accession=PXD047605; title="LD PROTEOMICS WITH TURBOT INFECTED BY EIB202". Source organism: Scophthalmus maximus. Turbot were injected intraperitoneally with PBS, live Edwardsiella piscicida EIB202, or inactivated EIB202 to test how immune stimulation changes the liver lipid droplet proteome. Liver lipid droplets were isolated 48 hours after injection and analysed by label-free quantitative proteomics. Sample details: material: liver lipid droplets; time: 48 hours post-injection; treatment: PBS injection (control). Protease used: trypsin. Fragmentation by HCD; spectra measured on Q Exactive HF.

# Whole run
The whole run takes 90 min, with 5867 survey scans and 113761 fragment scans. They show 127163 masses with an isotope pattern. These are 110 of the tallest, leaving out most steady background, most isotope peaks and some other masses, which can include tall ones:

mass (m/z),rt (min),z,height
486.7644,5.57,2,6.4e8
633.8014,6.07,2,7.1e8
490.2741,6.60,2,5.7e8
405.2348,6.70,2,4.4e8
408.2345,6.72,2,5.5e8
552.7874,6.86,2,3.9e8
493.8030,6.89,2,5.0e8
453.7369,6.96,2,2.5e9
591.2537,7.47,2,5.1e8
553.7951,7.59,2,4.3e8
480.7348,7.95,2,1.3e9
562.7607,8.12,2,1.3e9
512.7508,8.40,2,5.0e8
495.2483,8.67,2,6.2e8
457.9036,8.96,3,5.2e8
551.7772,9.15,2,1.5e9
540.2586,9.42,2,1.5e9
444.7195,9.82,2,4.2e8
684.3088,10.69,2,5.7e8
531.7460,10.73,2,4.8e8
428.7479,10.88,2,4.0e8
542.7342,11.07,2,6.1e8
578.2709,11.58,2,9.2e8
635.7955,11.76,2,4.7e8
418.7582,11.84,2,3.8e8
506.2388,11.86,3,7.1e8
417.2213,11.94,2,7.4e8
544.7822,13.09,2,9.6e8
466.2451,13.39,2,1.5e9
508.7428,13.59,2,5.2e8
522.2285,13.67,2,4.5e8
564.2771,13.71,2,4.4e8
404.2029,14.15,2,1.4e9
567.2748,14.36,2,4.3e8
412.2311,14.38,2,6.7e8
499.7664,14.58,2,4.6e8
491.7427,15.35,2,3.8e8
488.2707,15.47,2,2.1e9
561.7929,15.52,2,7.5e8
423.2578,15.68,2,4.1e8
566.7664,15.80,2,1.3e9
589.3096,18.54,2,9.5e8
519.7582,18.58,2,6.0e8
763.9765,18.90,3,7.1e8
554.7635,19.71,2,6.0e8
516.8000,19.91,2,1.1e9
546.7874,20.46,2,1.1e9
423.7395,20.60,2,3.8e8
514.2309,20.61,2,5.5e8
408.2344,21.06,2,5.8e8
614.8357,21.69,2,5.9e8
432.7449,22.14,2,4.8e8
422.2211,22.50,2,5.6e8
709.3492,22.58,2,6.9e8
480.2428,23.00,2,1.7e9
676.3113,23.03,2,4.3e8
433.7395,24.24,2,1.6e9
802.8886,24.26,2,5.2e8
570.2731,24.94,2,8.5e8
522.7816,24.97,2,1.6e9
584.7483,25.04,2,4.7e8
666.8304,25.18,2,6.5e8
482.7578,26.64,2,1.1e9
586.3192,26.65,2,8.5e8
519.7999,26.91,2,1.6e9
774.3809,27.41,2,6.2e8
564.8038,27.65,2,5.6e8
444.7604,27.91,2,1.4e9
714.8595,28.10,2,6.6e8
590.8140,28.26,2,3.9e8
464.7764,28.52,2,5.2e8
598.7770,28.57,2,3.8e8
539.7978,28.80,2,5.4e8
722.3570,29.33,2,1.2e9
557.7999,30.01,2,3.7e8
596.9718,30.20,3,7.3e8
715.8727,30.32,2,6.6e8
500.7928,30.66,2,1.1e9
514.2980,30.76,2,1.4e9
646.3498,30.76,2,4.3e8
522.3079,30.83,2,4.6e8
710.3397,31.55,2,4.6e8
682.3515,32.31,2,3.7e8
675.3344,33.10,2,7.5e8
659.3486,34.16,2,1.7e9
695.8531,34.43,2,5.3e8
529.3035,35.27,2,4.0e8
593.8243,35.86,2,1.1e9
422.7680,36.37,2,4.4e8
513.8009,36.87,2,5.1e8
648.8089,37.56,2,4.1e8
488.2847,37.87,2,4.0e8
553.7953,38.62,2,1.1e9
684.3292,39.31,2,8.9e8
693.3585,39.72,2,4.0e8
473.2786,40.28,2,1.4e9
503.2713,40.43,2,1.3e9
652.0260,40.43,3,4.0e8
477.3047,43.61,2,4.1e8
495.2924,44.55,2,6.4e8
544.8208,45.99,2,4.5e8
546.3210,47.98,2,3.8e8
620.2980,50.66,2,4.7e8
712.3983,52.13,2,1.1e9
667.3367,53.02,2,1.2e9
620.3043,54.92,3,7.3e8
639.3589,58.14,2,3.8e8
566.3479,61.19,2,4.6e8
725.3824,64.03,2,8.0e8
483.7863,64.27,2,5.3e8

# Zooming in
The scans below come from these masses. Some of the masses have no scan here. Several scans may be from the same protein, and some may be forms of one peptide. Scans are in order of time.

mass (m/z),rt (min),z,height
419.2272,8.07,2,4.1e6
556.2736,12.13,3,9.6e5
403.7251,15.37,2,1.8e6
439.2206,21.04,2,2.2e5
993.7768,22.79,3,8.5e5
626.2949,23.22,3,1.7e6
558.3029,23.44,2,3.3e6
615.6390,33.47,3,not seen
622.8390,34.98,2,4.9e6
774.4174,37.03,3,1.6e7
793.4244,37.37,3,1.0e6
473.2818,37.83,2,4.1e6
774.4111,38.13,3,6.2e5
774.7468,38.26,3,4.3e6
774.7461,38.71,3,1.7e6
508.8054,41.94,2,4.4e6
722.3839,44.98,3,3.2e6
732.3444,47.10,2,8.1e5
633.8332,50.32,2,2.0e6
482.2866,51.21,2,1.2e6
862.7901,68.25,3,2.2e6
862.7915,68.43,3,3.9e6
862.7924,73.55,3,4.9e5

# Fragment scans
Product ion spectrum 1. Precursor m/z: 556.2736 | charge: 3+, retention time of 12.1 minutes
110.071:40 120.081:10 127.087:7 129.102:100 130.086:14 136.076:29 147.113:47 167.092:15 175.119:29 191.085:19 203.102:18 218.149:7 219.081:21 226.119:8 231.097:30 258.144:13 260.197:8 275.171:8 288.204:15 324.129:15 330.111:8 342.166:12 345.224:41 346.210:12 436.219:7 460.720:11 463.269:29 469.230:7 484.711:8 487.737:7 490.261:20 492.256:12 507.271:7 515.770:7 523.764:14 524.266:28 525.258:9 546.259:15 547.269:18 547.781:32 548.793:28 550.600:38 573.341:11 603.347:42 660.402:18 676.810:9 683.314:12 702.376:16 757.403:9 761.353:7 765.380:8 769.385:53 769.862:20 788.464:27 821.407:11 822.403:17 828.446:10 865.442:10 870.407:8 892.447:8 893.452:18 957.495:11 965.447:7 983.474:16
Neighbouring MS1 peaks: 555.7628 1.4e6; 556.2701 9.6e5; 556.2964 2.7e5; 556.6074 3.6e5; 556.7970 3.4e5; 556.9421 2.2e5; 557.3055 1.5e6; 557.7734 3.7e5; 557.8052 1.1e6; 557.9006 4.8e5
Explained peaks:
147.113	y1
275.171	y2
346.210	y3
573.341	y5
702.376	y6
865.442	y7
676.810	y11^2+
769.862	y12^2+
965.447	b7
129.102	y1-H2O
130.086	y1-NH3
258.144	y2-NH3
546.259	y9-H2O^2+
761.353	y12-NH3^2+
550.600	parent-NH3^3+
136.076	imm. Y
Likeliest peptide: KWDKDEYENLAQK, 99%
Source protein: Zinc finger matrin-type protein 2 (zmat2, A0A8D3AH64)

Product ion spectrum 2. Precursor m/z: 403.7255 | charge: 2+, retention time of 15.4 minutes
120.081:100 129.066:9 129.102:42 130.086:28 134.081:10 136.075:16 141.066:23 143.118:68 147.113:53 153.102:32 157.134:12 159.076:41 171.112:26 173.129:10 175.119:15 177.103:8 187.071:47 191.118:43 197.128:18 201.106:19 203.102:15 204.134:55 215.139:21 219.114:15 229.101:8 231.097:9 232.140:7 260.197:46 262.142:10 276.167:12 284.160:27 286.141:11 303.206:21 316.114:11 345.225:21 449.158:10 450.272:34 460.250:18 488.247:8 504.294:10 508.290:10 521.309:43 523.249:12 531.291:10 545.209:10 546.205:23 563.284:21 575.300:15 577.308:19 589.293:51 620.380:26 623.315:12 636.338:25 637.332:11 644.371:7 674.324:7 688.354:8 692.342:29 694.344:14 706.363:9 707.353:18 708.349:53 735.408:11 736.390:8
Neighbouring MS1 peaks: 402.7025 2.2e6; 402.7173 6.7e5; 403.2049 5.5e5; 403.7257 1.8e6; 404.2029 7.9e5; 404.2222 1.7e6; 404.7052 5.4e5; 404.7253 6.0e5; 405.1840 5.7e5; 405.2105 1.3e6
Explained peaks:
147.113	y1
204.134	y2
303.206	y3
159.076	b2
129.102	y1-H2O
130.086	y1-NH3
141.066	b2-H2O
Likeliest peptide: TGLTMVGK, 40%
Source protein: BCAS3 microtubule associated cell migration factor (BCAS3, A0A8D3AWP3), if the peptide is right

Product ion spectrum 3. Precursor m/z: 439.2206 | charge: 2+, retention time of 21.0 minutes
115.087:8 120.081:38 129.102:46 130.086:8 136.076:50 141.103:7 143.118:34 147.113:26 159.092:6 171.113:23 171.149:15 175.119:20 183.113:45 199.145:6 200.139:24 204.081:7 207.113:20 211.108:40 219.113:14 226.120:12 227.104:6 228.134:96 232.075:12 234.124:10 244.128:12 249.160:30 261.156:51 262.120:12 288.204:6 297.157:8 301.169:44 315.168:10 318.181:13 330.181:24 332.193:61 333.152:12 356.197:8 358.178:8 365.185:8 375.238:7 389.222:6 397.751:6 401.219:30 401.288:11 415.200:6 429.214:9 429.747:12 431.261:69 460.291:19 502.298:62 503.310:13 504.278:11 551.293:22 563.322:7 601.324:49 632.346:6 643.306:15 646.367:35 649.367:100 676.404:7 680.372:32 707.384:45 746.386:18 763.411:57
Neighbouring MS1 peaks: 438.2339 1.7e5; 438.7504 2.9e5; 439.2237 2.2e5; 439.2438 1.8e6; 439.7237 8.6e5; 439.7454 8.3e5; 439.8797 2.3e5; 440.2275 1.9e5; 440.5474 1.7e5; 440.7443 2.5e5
Explained peaks:
175.119	y1
460.291	y4
646.367	y5
232.075	b2
315.168	y5-NH3^2+
204.081	a2
159.092	imm. W
Likeliest peptide: AC[Carbamidomethyl]WTLAR, 40%
Source protein: BCAS3 microtubule associated cell migration factor (BCAS3, A0A8D3AWP3), if the peptide is right
Probable co-eluting peptide: LNFAVANK, 2+, precursor 438.75. Ions: y1 147.113, b2 228.134, y2 261.156, y3 332.193, y4 431.261, y5 502.298, y6 649.367, y7 763.411

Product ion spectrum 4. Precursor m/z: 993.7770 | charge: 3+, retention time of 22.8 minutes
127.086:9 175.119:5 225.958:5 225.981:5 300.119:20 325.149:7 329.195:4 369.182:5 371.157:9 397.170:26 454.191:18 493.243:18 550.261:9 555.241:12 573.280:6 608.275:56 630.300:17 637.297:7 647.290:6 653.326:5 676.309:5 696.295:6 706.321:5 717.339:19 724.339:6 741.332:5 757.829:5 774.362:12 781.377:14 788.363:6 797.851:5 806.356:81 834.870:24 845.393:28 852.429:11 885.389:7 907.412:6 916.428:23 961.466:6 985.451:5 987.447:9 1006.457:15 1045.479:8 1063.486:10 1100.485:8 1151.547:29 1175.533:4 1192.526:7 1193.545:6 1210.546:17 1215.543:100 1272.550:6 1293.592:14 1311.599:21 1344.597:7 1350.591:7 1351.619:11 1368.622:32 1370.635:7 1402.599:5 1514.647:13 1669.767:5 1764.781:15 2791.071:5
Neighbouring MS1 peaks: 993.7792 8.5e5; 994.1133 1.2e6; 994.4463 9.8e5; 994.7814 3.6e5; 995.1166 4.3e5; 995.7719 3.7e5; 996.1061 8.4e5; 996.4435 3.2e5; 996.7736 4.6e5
Explained peaks: nothing assigned
Likeliest peptide: unidentified

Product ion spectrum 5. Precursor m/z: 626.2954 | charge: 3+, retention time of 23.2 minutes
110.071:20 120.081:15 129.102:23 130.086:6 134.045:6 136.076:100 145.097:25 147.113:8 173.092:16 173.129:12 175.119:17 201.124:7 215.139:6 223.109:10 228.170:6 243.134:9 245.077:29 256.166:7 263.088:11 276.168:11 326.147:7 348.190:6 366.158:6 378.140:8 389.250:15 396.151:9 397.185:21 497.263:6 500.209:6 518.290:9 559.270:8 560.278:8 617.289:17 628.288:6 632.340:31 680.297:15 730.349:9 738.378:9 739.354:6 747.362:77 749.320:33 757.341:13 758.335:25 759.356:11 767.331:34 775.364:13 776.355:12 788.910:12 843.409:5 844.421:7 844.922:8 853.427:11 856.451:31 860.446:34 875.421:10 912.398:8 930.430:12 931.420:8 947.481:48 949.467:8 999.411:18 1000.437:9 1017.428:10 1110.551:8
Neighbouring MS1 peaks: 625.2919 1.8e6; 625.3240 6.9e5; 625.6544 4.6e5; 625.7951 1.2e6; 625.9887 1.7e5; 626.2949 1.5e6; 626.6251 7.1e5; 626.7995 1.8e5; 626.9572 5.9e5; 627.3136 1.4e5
Explained peaks:
175.119	y1
276.168	y2
389.250	y3
518.290	y4
632.340	y5
747.362	y6
860.446	y7
947.481	y8
1110.551	y9
326.147	b3
397.185	b4
680.297	b7
767.331	b8
1017.428	b10
749.320	b8-H2O
999.411	b10-H2O
500.209	b10-H2O^2+
173.129	int SL-CO
201.124	int SL
215.139	int LT
243.134	int EL
110.071	imm. H
136.076	imm. Y
Likeliest peptide: TSHAPDASYSLDNELTR, 99%
Source protein: Monocarboxylate transporter 7 (F2P81_022138, A0A6A4RXP9)

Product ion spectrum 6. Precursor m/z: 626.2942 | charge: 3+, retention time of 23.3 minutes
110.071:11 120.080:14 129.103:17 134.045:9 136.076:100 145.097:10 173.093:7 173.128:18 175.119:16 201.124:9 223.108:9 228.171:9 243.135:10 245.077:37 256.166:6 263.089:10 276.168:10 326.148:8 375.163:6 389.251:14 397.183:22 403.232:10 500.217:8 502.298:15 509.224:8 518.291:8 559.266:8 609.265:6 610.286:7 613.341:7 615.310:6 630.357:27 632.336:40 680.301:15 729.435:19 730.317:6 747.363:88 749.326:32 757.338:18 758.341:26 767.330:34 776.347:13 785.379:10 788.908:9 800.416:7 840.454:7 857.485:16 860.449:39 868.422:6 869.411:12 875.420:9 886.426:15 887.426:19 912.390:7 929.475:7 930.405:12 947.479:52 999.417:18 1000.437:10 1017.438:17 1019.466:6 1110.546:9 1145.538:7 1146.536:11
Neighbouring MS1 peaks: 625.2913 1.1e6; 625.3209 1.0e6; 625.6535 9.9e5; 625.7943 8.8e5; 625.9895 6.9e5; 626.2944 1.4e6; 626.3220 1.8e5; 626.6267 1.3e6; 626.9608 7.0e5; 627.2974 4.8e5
Same precursor as scan 5 and at about the same time. The peaks in common include scan 5's y2, y3, y4, y5, y6, y7, y8 and y9.
Explained peaks:
175.119	y1
276.168	y2
389.251	y3
518.291	y4
632.336	y5
747.363	y6
860.449	y7
947.479	y8
1110.546	y9
326.148	b3
397.183	b4
609.265	b6
680.301	b7
767.330	b8
930.405	b9
1017.438	b10
509.224	b10^2+
615.310	y5-NH3
929.475	y8-H2O
749.326	b8-H2O
375.163	b8-H2O^2+
912.390	b9-H2O
999.417	b10-H2O
500.217	b10-H2O^2+
173.128	int SL-CO
201.124	int SL
243.135	int EL
110.071	imm. H
136.076	imm. Y
Likeliest peptide: TSHAPDASYSLDNELTR, 99%
Source protein: Monocarboxylate transporter 7 (F2P81_022138, A0A6A4RXP9)
Probable co-eluting peptide: QRIEEETMQVQVVER, 3+, precursor 625.32. Ions: y3 403.232, y4 502.298, y5 630.357, b6 785.379, y7 857.485, b7 886.426

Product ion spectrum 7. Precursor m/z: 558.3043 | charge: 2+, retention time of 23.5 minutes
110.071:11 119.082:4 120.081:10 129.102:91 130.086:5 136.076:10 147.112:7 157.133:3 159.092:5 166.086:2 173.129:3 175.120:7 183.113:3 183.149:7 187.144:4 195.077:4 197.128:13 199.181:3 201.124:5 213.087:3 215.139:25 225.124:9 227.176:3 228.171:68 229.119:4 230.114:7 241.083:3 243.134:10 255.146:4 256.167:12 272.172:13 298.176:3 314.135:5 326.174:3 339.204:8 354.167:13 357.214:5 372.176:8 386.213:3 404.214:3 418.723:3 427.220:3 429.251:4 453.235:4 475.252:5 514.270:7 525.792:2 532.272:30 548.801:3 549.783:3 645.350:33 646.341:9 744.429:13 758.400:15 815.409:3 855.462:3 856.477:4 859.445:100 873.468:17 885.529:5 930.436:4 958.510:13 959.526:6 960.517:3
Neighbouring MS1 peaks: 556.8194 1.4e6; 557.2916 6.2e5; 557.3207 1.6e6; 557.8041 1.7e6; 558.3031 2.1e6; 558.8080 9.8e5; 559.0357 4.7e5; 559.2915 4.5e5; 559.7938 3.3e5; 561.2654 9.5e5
Explained peaks:
147.112	y1
404.214	y3
475.252	y4
532.272	y5
645.350	y6
744.429	y7
873.468	y8
243.134	b2
372.176	b3
129.102	y1-H2O
130.086	y1-NH3
855.462	y8-H2O
225.124	b2-H2O
354.167	b3-H2O
453.235	b4-H2O
215.139	a2
549.783	parent-NH3^2+
Likeliest peptide: ELEVLGAQEK, 90%
Source protein: Monocarboxylate transporter 7 (F2P81_022138, A0A6A4RXP9)

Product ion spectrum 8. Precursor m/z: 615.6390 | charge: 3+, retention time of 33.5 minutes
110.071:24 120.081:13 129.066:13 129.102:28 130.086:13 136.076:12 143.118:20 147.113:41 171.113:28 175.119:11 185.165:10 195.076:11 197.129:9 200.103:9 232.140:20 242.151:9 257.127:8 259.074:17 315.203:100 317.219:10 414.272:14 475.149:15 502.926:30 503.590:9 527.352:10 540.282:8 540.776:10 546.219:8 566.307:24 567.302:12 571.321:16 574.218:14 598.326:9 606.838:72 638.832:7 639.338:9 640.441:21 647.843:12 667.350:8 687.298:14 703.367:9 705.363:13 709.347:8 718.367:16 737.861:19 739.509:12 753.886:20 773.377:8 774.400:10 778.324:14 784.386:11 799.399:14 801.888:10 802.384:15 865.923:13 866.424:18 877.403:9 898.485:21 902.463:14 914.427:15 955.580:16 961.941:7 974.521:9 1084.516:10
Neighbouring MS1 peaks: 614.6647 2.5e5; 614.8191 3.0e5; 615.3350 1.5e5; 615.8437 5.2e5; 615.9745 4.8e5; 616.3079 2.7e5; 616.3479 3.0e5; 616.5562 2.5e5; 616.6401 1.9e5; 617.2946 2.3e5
Explained peaks:
175.119	y1
566.307	y4
703.367	y5
774.400	y6
902.463	y7
709.347	y12^2+
737.861	y13^2+
773.377	y14^2+
801.888	y15^2+
865.923	y17^2+
171.113	b2
242.151	b3
143.118	a2
200.103	int AGA
257.127	int GAGA
110.071	imm. H
120.081	imm. F
802.384	y15^2+ iso1
866.424	y17^2+ iso1
Likeliest peptide: LGAGAGDATEVQAHPFFR picked at isotope +1, 99%
Source protein: Ribosomal protein S6 kinase (SMAX5B_000718, A0A2U9B6G4)

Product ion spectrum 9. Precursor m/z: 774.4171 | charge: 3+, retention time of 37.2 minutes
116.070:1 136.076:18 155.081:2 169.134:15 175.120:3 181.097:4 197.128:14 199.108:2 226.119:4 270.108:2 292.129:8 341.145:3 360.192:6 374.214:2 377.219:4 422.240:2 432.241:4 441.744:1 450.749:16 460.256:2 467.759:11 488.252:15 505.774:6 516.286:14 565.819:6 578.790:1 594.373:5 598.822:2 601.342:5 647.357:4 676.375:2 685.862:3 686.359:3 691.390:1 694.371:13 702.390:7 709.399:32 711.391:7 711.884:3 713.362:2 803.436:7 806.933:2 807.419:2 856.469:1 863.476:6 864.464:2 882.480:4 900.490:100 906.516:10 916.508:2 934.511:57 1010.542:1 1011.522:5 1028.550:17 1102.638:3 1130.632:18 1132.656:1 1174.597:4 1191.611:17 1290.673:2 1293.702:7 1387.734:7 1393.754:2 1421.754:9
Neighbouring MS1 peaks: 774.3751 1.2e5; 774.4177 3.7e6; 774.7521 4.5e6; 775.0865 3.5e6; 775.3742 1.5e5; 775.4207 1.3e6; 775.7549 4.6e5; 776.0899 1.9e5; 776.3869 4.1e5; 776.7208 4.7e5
Explained peaks:
175.120	y1
374.214	y3
601.342	y5
702.390	y6
803.436	y7
900.490	y8
450.749	y8^2+
1028.550	y9
1191.611	y10
1290.673	y11
1387.734	y12
694.371	y12^2+
806.933	y15^2+
594.373	b6
709.399	b7
863.476	b9
432.241	b9^2+
934.511	b10
467.759	b10^2+
516.286	b11^2+
1130.632	b12
565.819	b12^2+
1293.702	b13
647.357	b13^2+
1421.754	b14
882.480	y8-H2O
441.744	y8-H2O^2+
1010.542	y9-H2O
1011.522	y9-NH3
505.774	y9-H2O^2+
685.862	y12-NH3^2+
691.390	b7-H2O
916.508	b10-H2O
906.516	a10
1102.638	a12
1393.754	a14
155.081	int PG
169.134	int PV-CO
181.097	int PT-H2O
197.128	int PV
199.108	int PT
226.119	int QP
270.108	int DPG
292.129	int YQ
341.145	int DPGA
360.192	int PVY
422.240	int PGAPV
488.252	int PVYQ
136.076	imm. Y
686.359	y12-NH3^2+ iso1
Likeliest peptide: GRPALVDPGAPVYQPTTLNAQR, 99%
Source protein: Choline dehydrogenase (CHDH, A0A8D3AK00)

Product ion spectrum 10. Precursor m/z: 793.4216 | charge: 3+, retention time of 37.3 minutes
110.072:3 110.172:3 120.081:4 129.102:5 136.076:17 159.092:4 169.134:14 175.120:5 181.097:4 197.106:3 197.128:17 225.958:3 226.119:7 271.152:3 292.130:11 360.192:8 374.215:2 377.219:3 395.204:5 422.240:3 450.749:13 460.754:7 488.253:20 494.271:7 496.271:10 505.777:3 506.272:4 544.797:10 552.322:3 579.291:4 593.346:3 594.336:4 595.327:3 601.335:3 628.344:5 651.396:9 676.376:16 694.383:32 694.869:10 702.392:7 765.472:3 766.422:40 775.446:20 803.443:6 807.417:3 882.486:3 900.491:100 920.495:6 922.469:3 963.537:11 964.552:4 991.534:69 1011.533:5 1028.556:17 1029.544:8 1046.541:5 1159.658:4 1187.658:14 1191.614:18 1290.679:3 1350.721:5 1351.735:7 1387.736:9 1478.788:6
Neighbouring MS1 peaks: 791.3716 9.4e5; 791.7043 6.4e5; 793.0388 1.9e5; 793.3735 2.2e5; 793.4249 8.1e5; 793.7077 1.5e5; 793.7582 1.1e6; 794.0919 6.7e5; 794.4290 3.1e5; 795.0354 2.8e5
Explained peaks:
175.120	y1
374.215	y3
488.253	y4
702.392	y6
803.443	y7
900.491	y8
450.749	y8^2+
1028.556	y9
1191.614	y10
1290.679	y11
1387.736	y12
271.152	b2
552.322	b5
651.396	b6
766.422	b7
920.495	b9
460.754	b9^2+
991.534	b10
496.271	b10^2+
544.797	b11^2+
1187.658	b12
594.336	b12^2+
1350.721	b13
1478.788	b14
882.486	y8-H2O
1011.533	y9-NH3
505.777	y9-H2O^2+
506.272	y9-NH3^2+
1029.544	b20-H2O^2+
963.537	a10
1159.658	a12
169.134	int PV-CO
197.128	int PV
226.119	int QP
292.130	int YQ
360.192	int PVY
422.240	int PGAPV
136.076	imm. Y
1351.735	b13 iso1
Likeliest peptide: [Carbamidomethyl]-GRPALVDPGAPVYQPTTLNAQR, 50%
Source protein: Choline dehydrogenase (CHDH, A0A8D3AK00), if the peptide is right

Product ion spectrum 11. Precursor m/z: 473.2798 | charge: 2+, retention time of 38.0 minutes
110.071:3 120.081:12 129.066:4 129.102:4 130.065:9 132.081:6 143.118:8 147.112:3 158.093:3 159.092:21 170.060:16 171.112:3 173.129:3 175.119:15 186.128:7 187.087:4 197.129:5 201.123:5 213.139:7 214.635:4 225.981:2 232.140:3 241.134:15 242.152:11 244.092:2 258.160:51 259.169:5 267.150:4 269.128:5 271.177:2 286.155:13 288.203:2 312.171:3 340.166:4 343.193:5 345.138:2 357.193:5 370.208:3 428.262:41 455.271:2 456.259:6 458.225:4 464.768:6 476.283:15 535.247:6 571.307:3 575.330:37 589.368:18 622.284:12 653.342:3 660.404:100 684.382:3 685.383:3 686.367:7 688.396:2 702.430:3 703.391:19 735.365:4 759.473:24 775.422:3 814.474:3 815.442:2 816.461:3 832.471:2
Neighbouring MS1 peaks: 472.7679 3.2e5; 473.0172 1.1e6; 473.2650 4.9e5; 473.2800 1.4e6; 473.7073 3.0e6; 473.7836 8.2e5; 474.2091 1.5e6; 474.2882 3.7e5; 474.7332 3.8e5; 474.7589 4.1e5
Explained peaks:
175.119	y1
288.203	y2
476.283	y4
589.368	y5
660.404	y6
759.473	y7
286.155	b2
357.193	b3
158.093	y1-NH3
271.177	y2-NH3
258.160	a2
464.768	parent-NH3^2+
143.118	int VA-CO
171.112	int VA
173.129	int IS-CO
201.123	int IS
159.092	imm. W
Likeliest peptide: WVAISTLR, 99%
Source protein: BCAS3 microtubule associated cell migration factor (BCAS3, A0A8D3AWP3)

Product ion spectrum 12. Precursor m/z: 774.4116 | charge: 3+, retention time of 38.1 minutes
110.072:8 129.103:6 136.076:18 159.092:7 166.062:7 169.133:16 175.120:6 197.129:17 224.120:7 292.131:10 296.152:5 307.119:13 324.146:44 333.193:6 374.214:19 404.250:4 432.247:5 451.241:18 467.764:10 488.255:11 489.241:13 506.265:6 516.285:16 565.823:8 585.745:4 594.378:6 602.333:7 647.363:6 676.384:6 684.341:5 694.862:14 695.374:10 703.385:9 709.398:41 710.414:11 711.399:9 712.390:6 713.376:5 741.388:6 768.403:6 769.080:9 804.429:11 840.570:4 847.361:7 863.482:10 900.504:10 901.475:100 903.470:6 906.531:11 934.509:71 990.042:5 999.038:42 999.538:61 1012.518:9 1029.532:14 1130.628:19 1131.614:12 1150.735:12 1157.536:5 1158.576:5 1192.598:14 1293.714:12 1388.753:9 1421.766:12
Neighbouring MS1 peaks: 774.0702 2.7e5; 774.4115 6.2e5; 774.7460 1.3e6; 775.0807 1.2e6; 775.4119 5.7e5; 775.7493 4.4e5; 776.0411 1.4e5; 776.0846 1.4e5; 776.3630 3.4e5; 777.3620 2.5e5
The same precursor as scan 9. The peaks in common include scan 9's b12, b12^2+, b13, b13^2+, b14, y1, y3 and y8.
Explained peaks:
175.120	y1
374.214	y3
488.255	y4
900.504	y8
703.385	y20^3+
594.378	b6
709.398	b7
863.482	b9
432.247	b9^2+
934.509	b10
467.764	b10^2+
516.285	b11^2+
1130.628	b12
565.823	b12^2+
1293.714	b13
647.363	b13^2+
1421.766	b14
711.399	b14^2+
506.265	y9-NH3^2+
768.403	parent-H2O^3+
136.076	imm. Y
Likeliest peptide: GRPALVDPGAPVYQPTTLNAQR, 90%
Source protein: Choline dehydrogenase (CHDH, A0A8D3AK00)

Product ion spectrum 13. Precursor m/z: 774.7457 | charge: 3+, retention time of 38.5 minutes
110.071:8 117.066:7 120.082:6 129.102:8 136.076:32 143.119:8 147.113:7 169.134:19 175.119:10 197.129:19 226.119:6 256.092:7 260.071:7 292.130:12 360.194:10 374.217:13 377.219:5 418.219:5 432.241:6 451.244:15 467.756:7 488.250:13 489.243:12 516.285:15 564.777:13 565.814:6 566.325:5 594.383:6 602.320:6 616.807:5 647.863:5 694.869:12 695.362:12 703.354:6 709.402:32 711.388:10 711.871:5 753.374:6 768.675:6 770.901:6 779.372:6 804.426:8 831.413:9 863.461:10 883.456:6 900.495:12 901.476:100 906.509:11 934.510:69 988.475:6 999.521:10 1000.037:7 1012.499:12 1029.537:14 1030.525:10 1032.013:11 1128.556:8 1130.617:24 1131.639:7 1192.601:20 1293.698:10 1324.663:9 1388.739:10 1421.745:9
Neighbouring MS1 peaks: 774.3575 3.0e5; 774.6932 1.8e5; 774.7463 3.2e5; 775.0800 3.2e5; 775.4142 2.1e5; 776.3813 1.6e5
Relative to scan 9, the neutral mass is about 0.99 Da heavier. The peaks in common include that scan's b10^2+, b11^2+, b12, b12^2+, b13, b14, y1 and y3. Shifted by that mass, divided by the ion's charge: scan 9's y5 to 602.320, y7 to 804.426, y8 to 901.476, y8^2+ to 451.244, y9 to 1029.537.
Explained peaks:
175.119	y1
374.217	y3
489.243	y4
602.320	y5
804.426	y7
901.476	y8
451.244	y8^2+
1029.537	y9
1192.601	y10
1388.739	y12
694.869	y12^2+
594.383	b6
709.402	b7
863.461	b9
432.241	b9^2+
934.510	b10
467.756	b10^2+
516.285	b11^2+
1130.617	b12
565.814	b12^2+
1293.698	b13
1421.745	b14
711.388	b14^2+
883.456	y8-H2O
1012.499	y9-NH3
169.134	int PV-CO
197.129	int PV
226.119	int QP
292.130	int YQ
360.194	int PVY
488.250	int PVYQ
136.076	imm. Y
Likeliest peptide: GRPALVDPGAPVYQPTTLN[Deamidated]AQR, 98%
Source protein: Choline dehydrogenase (CHDH, A0A8D3AK00)

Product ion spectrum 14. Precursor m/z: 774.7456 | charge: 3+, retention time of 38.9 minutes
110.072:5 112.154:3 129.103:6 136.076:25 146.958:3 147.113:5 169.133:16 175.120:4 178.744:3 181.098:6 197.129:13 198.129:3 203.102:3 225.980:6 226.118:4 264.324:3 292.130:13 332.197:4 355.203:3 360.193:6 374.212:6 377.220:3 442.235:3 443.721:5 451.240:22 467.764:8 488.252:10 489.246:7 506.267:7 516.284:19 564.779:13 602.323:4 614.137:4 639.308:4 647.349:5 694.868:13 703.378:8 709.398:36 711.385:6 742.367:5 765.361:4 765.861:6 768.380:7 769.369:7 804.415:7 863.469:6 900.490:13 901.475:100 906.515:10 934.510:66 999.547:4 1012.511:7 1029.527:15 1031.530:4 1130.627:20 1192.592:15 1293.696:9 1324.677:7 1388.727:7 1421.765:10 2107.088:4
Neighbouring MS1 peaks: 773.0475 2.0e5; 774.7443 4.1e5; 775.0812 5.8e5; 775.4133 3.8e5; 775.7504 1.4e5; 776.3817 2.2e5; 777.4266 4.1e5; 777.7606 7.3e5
Same precursor as scan 13 and at about the same time. Recurring here: scan 13's y5, y7, y8, y8^2+, y9, y10, y12 and y12^2+.
Explained peaks:
175.120	y1
374.212	y3
489.246	y4
602.323	y5
703.378	y6
804.415	y7
901.475	y8
451.240	y8^2+
1029.527	y9
1192.592	y10
1388.727	y12
694.868	y12^2+
709.398	b7
355.203	b7^2+
863.469	b9
934.510	b10
467.764	b10^2+
516.284	b11^2+
1130.627	b12
1293.696	b13
647.349	b13^2+
1421.765	b14
711.385	b14^2+
442.235	y8-H2O^2+
1012.511	y9-NH3
506.267	y9-H2O^2+
906.515	a10
169.133	int PV-CO
197.129	int PV
203.102	int TT
226.118	int QP
292.130	int YQ
360.193	int PVY
488.252	int PVYQ
136.076	imm. Y
Likeliest peptide: GRPALVDPGAPVYQPTTLN[Deamidated]AQR, 95%
Source protein: Choline dehydrogenase (CHDH, A0A8D3AK00)

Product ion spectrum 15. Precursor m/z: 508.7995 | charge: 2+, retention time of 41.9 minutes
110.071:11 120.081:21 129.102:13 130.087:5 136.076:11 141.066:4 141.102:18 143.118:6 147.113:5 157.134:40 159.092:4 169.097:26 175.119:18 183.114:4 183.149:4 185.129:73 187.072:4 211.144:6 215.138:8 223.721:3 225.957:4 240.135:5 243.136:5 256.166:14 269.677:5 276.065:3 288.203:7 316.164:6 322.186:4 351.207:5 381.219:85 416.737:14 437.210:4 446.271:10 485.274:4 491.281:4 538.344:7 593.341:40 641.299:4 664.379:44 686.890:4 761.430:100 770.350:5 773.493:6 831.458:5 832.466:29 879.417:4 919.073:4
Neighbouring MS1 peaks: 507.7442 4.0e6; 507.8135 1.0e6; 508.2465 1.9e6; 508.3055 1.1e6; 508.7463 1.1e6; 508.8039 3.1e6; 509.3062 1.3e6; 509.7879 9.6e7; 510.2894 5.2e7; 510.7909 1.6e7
Explained peaks:
175.119	y1
288.203	y2
446.271	y4
593.341	y5
664.379	y6
761.430	y7
381.219	y7^2+
832.466	y8
416.737	y8^2+
185.129	b2
256.166	b3
157.134	a2
141.102	int AP-CO
169.097	int AP
240.135	int APA
316.164	int PAF
120.081	imm. F
Likeliest peptide: ALAPAFSALR, 99%
Source protein: Monocarboxylate transporter 7 (F2P81_022138, A0A6A4RXP9)

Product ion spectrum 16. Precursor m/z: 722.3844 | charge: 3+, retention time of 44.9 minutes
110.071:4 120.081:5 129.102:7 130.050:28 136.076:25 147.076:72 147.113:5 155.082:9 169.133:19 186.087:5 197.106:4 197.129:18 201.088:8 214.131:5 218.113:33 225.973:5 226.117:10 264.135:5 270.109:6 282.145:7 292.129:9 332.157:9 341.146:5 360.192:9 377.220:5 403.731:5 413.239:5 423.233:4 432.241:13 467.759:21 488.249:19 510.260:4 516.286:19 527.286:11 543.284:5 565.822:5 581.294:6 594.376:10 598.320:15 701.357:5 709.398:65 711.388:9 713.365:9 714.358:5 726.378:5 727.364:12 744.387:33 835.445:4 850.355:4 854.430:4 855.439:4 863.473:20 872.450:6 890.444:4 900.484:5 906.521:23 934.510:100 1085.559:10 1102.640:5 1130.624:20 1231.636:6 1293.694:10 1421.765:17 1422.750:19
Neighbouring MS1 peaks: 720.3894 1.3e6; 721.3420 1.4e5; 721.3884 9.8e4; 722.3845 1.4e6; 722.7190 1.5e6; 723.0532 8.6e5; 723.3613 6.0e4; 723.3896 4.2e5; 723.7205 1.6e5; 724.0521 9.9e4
Relative to scan 12, the neutral mass is about 156.08 Da lighter. Shared peaks include scan 12's b10, b10^2+, b11^2+, b12, b12^2+, b13, b14 and b14^2+.
Explained peaks:
147.076	y1
218.113	y2
332.157	y3
744.387	y7
872.450	y8
1231.636	y11
214.131	b2
594.376	b6
709.398	b7
403.731	b8^2+
863.473	b9
432.241	b9^2+
934.510	b10
467.759	b10^2+
516.286	b11^2+
1130.624	b12
565.822	b12^2+
1293.694	b13
1421.765	b14
711.388	b14^2+
130.050	y1-NH3
201.088	y2-NH3
726.378	y7-H2O
727.364	y7-NH3
854.430	y8-H2O
197.106	b2-NH3
423.233	b9-H2O^2+
906.521	a10
1102.640	a12
155.082	int PG
169.133	int PV-CO
186.087	int NA
197.129	int PV
226.117	int QP
264.135	int YQ-CO
270.109	int DPG
292.129	int YQ
341.146	int DPGA
360.192	int PVY
413.239	int PTTL
488.249	int PVYQ
527.286	int PTTLN
598.320	int PTTLNA
136.076	imm. Y
855.439	y8-H2O iso1
Likeliest peptide: GRPALVDPGAPVYQPTTLNAQ, 99%
Source protein: Choline dehydrogenase (CHDH, A0A8D3AK00)

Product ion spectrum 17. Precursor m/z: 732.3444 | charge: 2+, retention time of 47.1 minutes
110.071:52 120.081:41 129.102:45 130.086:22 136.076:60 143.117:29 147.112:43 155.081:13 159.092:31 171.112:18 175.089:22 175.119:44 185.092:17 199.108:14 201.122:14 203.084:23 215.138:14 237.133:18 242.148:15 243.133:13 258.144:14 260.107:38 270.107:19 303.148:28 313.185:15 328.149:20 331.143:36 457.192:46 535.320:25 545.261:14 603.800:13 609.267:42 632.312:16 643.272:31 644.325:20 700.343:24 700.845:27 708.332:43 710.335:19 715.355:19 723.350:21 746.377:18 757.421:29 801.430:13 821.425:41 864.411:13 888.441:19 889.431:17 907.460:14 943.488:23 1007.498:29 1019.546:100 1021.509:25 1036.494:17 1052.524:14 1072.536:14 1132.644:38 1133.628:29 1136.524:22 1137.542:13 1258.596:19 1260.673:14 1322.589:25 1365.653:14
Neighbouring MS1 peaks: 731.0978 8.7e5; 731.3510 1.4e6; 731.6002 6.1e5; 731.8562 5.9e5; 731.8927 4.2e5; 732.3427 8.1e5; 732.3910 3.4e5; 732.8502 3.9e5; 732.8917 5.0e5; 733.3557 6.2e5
Explained peaks: nothing assigned
Likeliest peptide: no confident match

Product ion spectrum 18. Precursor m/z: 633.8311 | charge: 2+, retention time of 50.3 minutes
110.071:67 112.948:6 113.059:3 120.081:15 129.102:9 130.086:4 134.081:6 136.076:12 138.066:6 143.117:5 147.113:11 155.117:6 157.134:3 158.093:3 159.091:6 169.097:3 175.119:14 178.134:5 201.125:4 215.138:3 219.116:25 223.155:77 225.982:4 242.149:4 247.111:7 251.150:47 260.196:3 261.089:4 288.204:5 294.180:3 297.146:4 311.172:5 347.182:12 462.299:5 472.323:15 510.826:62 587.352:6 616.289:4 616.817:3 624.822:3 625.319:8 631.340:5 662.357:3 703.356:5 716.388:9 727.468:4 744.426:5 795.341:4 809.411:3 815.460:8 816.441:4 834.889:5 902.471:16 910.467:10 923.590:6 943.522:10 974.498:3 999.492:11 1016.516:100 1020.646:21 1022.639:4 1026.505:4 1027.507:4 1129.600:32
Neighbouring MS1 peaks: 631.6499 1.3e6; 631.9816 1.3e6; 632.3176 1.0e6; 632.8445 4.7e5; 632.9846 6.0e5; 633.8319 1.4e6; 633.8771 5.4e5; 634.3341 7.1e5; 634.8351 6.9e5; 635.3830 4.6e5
Explained peaks:
175.119	y1
472.323	y4
587.352	y5
294.180	y5^2+
716.388	y6
902.471	y7
1016.516	y8
1129.600	y9
251.150	b2
795.341	b6
158.093	y1-NH3
999.492	y8-NH3
347.182	b3-H2O
223.155	a2
624.822	parent-H2O^2+
625.319	parent-NH3^2+
110.071	imm. H
159.091	imm. W
Likeliest peptide: HINWEDLLAR, 99%
Source protein: Ribosomal protein S6 kinase (SMAX5B_000718, A0A2U9B6G4)

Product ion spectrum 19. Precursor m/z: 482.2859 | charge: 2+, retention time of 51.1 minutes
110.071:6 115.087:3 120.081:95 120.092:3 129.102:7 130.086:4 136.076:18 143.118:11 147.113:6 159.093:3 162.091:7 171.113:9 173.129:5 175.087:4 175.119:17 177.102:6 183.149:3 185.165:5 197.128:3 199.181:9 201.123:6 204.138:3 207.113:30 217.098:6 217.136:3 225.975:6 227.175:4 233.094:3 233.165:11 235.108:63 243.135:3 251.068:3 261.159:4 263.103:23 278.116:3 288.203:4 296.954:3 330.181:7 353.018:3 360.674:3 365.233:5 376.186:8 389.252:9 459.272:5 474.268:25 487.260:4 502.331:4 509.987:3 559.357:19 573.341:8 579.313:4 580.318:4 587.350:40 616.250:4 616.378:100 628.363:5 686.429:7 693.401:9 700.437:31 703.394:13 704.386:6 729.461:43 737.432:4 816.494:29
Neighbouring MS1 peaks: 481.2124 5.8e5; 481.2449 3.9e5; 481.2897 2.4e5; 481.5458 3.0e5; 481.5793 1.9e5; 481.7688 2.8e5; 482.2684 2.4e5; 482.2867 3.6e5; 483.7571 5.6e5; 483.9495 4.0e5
Explained peaks:
175.119	y1
389.252	y3
502.331	y4
559.357	y5
616.378	y6
729.461	y7
365.233	y7^2+
816.494	y8
235.108	b2
217.098	b2-H2O
330.181	b3-H2O
207.113	a2
143.118	int IG-CO
171.113	int IG
173.129	int SI-CO
199.181	int IL-CO
201.123	int SI
227.175	int IL
120.081	imm. F
Likeliest peptide: FSIGGILTR, 98%
Source protein: Monocarboxylate transporter 7 (F2P81_022138, A0A6A4RXP9)

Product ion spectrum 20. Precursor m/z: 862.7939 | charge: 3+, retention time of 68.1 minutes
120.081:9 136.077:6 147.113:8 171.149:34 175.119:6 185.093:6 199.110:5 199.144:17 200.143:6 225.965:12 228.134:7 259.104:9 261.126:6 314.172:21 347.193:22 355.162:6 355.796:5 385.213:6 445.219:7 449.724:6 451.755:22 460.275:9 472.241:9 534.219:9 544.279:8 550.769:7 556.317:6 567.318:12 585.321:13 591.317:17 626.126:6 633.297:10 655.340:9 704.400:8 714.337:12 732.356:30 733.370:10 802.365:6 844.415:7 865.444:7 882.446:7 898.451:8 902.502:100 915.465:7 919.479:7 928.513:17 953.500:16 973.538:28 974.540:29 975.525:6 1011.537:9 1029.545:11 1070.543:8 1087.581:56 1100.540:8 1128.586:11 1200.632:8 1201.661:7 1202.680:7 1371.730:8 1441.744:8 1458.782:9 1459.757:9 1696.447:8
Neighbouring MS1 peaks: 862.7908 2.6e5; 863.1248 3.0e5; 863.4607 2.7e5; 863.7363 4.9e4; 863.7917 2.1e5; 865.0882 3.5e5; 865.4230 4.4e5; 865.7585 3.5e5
Explained peaks:
147.113	y1
347.193	y3
460.275	y4
591.317	y5
704.400	y6
902.502	y8
451.755	y8^2+
973.538	y9
1087.581	y10
1371.730	y13
199.144	b2
314.172	b3
385.213	b4
472.241	b5
585.321	b6
732.356	b7
1128.586	b11
1070.543	y10-NH3
1441.744	y14-NH3
919.479	y18-NH3^2+
567.318	b6-H2O
171.149	a2
185.093	int PS
199.110	int PT
228.134	int NL
259.104	int SGN
261.126	int IM[Oxidation]
556.317	int PTIMI
974.540	y9 iso1
Likeliest peptide: VVDASIM[Oxidation]PSIVSGNLNAPTIMIAEK, 90%
Source protein: Choline dehydrogenase (CHDH, A0A8D3AK00)

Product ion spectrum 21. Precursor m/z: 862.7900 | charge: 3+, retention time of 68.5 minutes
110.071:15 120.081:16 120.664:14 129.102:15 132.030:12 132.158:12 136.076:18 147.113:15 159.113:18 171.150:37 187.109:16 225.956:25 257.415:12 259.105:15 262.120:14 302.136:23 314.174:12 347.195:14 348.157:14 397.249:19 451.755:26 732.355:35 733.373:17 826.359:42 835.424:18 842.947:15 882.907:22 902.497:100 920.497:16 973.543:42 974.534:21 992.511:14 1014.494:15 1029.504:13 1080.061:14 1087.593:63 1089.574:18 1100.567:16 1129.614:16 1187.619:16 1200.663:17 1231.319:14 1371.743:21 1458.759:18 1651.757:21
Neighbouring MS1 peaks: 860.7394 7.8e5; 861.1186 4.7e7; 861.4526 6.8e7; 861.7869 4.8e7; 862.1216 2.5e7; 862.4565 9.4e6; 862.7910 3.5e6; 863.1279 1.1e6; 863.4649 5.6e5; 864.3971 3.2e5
The same precursor as scan 20 and at about the same time. Recurring here: that scan's b7, y1, y3, y8, y8^2+, y9, y10 and y13.
Explained peaks:
147.113	y1
347.195	y3
902.497	y8
451.755	y8^2+
973.543	y9
1087.593	y10
1200.663	y11
1371.743	y13
1458.759	y14
314.174	b3
732.355	b7
129.102	y1-H2O
992.511	y19-H2O^2+
171.150	a2
159.113	int VS-CO
187.109	int VS
259.105	int SGN
348.157	int SIM[Oxidation]
397.249	int PSIV
Likeliest peptide: VVDASIM[Oxidation]PSIVSGNLNAPTIMIAEK, 90%
Source protein: Choline dehydrogenase (CHDH, A0A8D3AK00)

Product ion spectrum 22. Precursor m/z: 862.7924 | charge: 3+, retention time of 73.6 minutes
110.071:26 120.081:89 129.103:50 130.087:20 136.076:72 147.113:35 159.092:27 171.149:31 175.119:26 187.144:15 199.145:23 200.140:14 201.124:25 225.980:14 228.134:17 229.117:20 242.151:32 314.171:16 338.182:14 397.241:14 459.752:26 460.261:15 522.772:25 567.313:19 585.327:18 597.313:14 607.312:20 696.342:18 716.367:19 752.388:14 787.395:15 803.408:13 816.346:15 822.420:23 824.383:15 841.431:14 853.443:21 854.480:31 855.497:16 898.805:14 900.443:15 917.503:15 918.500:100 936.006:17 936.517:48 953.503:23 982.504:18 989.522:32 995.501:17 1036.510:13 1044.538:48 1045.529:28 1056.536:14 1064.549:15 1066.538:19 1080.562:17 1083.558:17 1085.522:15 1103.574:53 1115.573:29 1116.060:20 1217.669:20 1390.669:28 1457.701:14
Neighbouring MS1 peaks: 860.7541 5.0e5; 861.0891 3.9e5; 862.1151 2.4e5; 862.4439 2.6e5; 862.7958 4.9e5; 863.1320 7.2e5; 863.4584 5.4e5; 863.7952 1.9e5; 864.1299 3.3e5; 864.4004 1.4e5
The same precursor as scan 20, but 5 min later. A modification may sit on another residue here, which would move the fragments between the two sites. The peaks in common include scan 20's b2, b3, b6 and y1.
Explained peaks:
147.113	y1
607.312	y5
918.500	y8
459.752	y8^2+
989.522	y9
1103.574	y10
936.006	y18^2+
199.145	b2
314.171	b3
585.327	b6
716.367	b7
900.443	b9
129.103	y1-H2O
130.087	y1-NH3
567.313	b6-H2O
171.149	a2
Likeliest peptide: VVDASIMPSIVSGNLNAPTIM[Oxidation]IAEK, 90%
Source protein: Choline dehydrogenase (CHDH, A0A8D3AK00)

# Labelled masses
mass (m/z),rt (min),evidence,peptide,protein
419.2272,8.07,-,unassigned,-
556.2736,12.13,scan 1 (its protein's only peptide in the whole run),KWDKDEYENLAQK,zmat2 (rests on one peptide)
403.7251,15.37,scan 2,TGLTMVGK (only a guess),"BCAS3, if the peptide is right"
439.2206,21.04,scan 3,AC[Carbamidomethyl]WTLAR (only a guess),"BCAS3, if the peptide is right"
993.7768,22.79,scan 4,unassigned,-
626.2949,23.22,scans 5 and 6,TSHAPDASYSLDNELTR,Monocarboxylate transporter 7 (A0A6A4RXP9)
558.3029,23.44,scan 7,ELEVLGAQEK,Monocarboxylate transporter 7 (A0A6A4RXP9)
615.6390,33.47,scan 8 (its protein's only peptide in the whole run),LGAGAGDATEVQAHPFFR picked at isotope +1,Ribosomal protein S6 kinase (A0A2U9B6G4) (rests on one peptide)
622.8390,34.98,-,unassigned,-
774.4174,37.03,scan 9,GRPALVDPGAPVYQPTTLNAQR,CHDH
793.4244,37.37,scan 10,[Carbamidomethyl]-GRPALVDPGAPVYQPTTLNAQR (only a guess),"CHDH, if the peptide is right"
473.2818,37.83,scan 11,WVAISTLR,BCAS3
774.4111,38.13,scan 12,GRPALVDPGAPVYQPTTLNAQR,CHDH
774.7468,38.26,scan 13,GRPALVDPGAPVYQPTTLN[Deamidated]AQR,CHDH
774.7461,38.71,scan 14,GRPALVDPGAPVYQPTTLN[Deamidated]AQR,CHDH
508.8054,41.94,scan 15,ALAPAFSALR,Monocarboxylate transporter 7 (A0A6A4RXP9)
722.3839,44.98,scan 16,GRPALVDPGAPVYQPTTLNAQ,CHDH
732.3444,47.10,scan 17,unassigned,-
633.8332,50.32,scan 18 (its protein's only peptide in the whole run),HINWEDLLAR,Ribosomal protein S6 kinase (A0A2U9B6G4) (rests on one peptide)
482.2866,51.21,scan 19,FSIGGILTR,Monocarboxylate transporter 7 (A0A6A4RXP9)
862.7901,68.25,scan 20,VVDASIM[Oxidation]PSIVSGNLNAPTIMIAEK,CHDH
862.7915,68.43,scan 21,VVDASIM[Oxidation]PSIVSGNLNAPTIMIAEK,CHDH
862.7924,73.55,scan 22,VVDASIMPSIVSGNLNAPTIM[Oxidation]IAEK,CHDH

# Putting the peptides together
- Scans 5, 6, 7, 15 and 19: 4 peptides of Monocarboxylate transporter 7 (F2P81_022138, A0A6A4RXP9). These scans cover residues 195-204, 243-252, 266-282 and 413-421 of its 611 residues.
- Scans 8 and 18: 2 peptides of Ribosomal protein S6 kinase (SMAX5B_000718, A0A2U9B6G4). These scans cover residues 310-337 of its 505 residues.
- Scans 9, 12, 13, 14, 16, 20, 21 and 22: 3 peptides of Choline dehydrogenase (CHDH, A0A8D3AK00). These scans cover residues 577-601 and 608-629 of its 629 residues. Scan 10 may belong here too.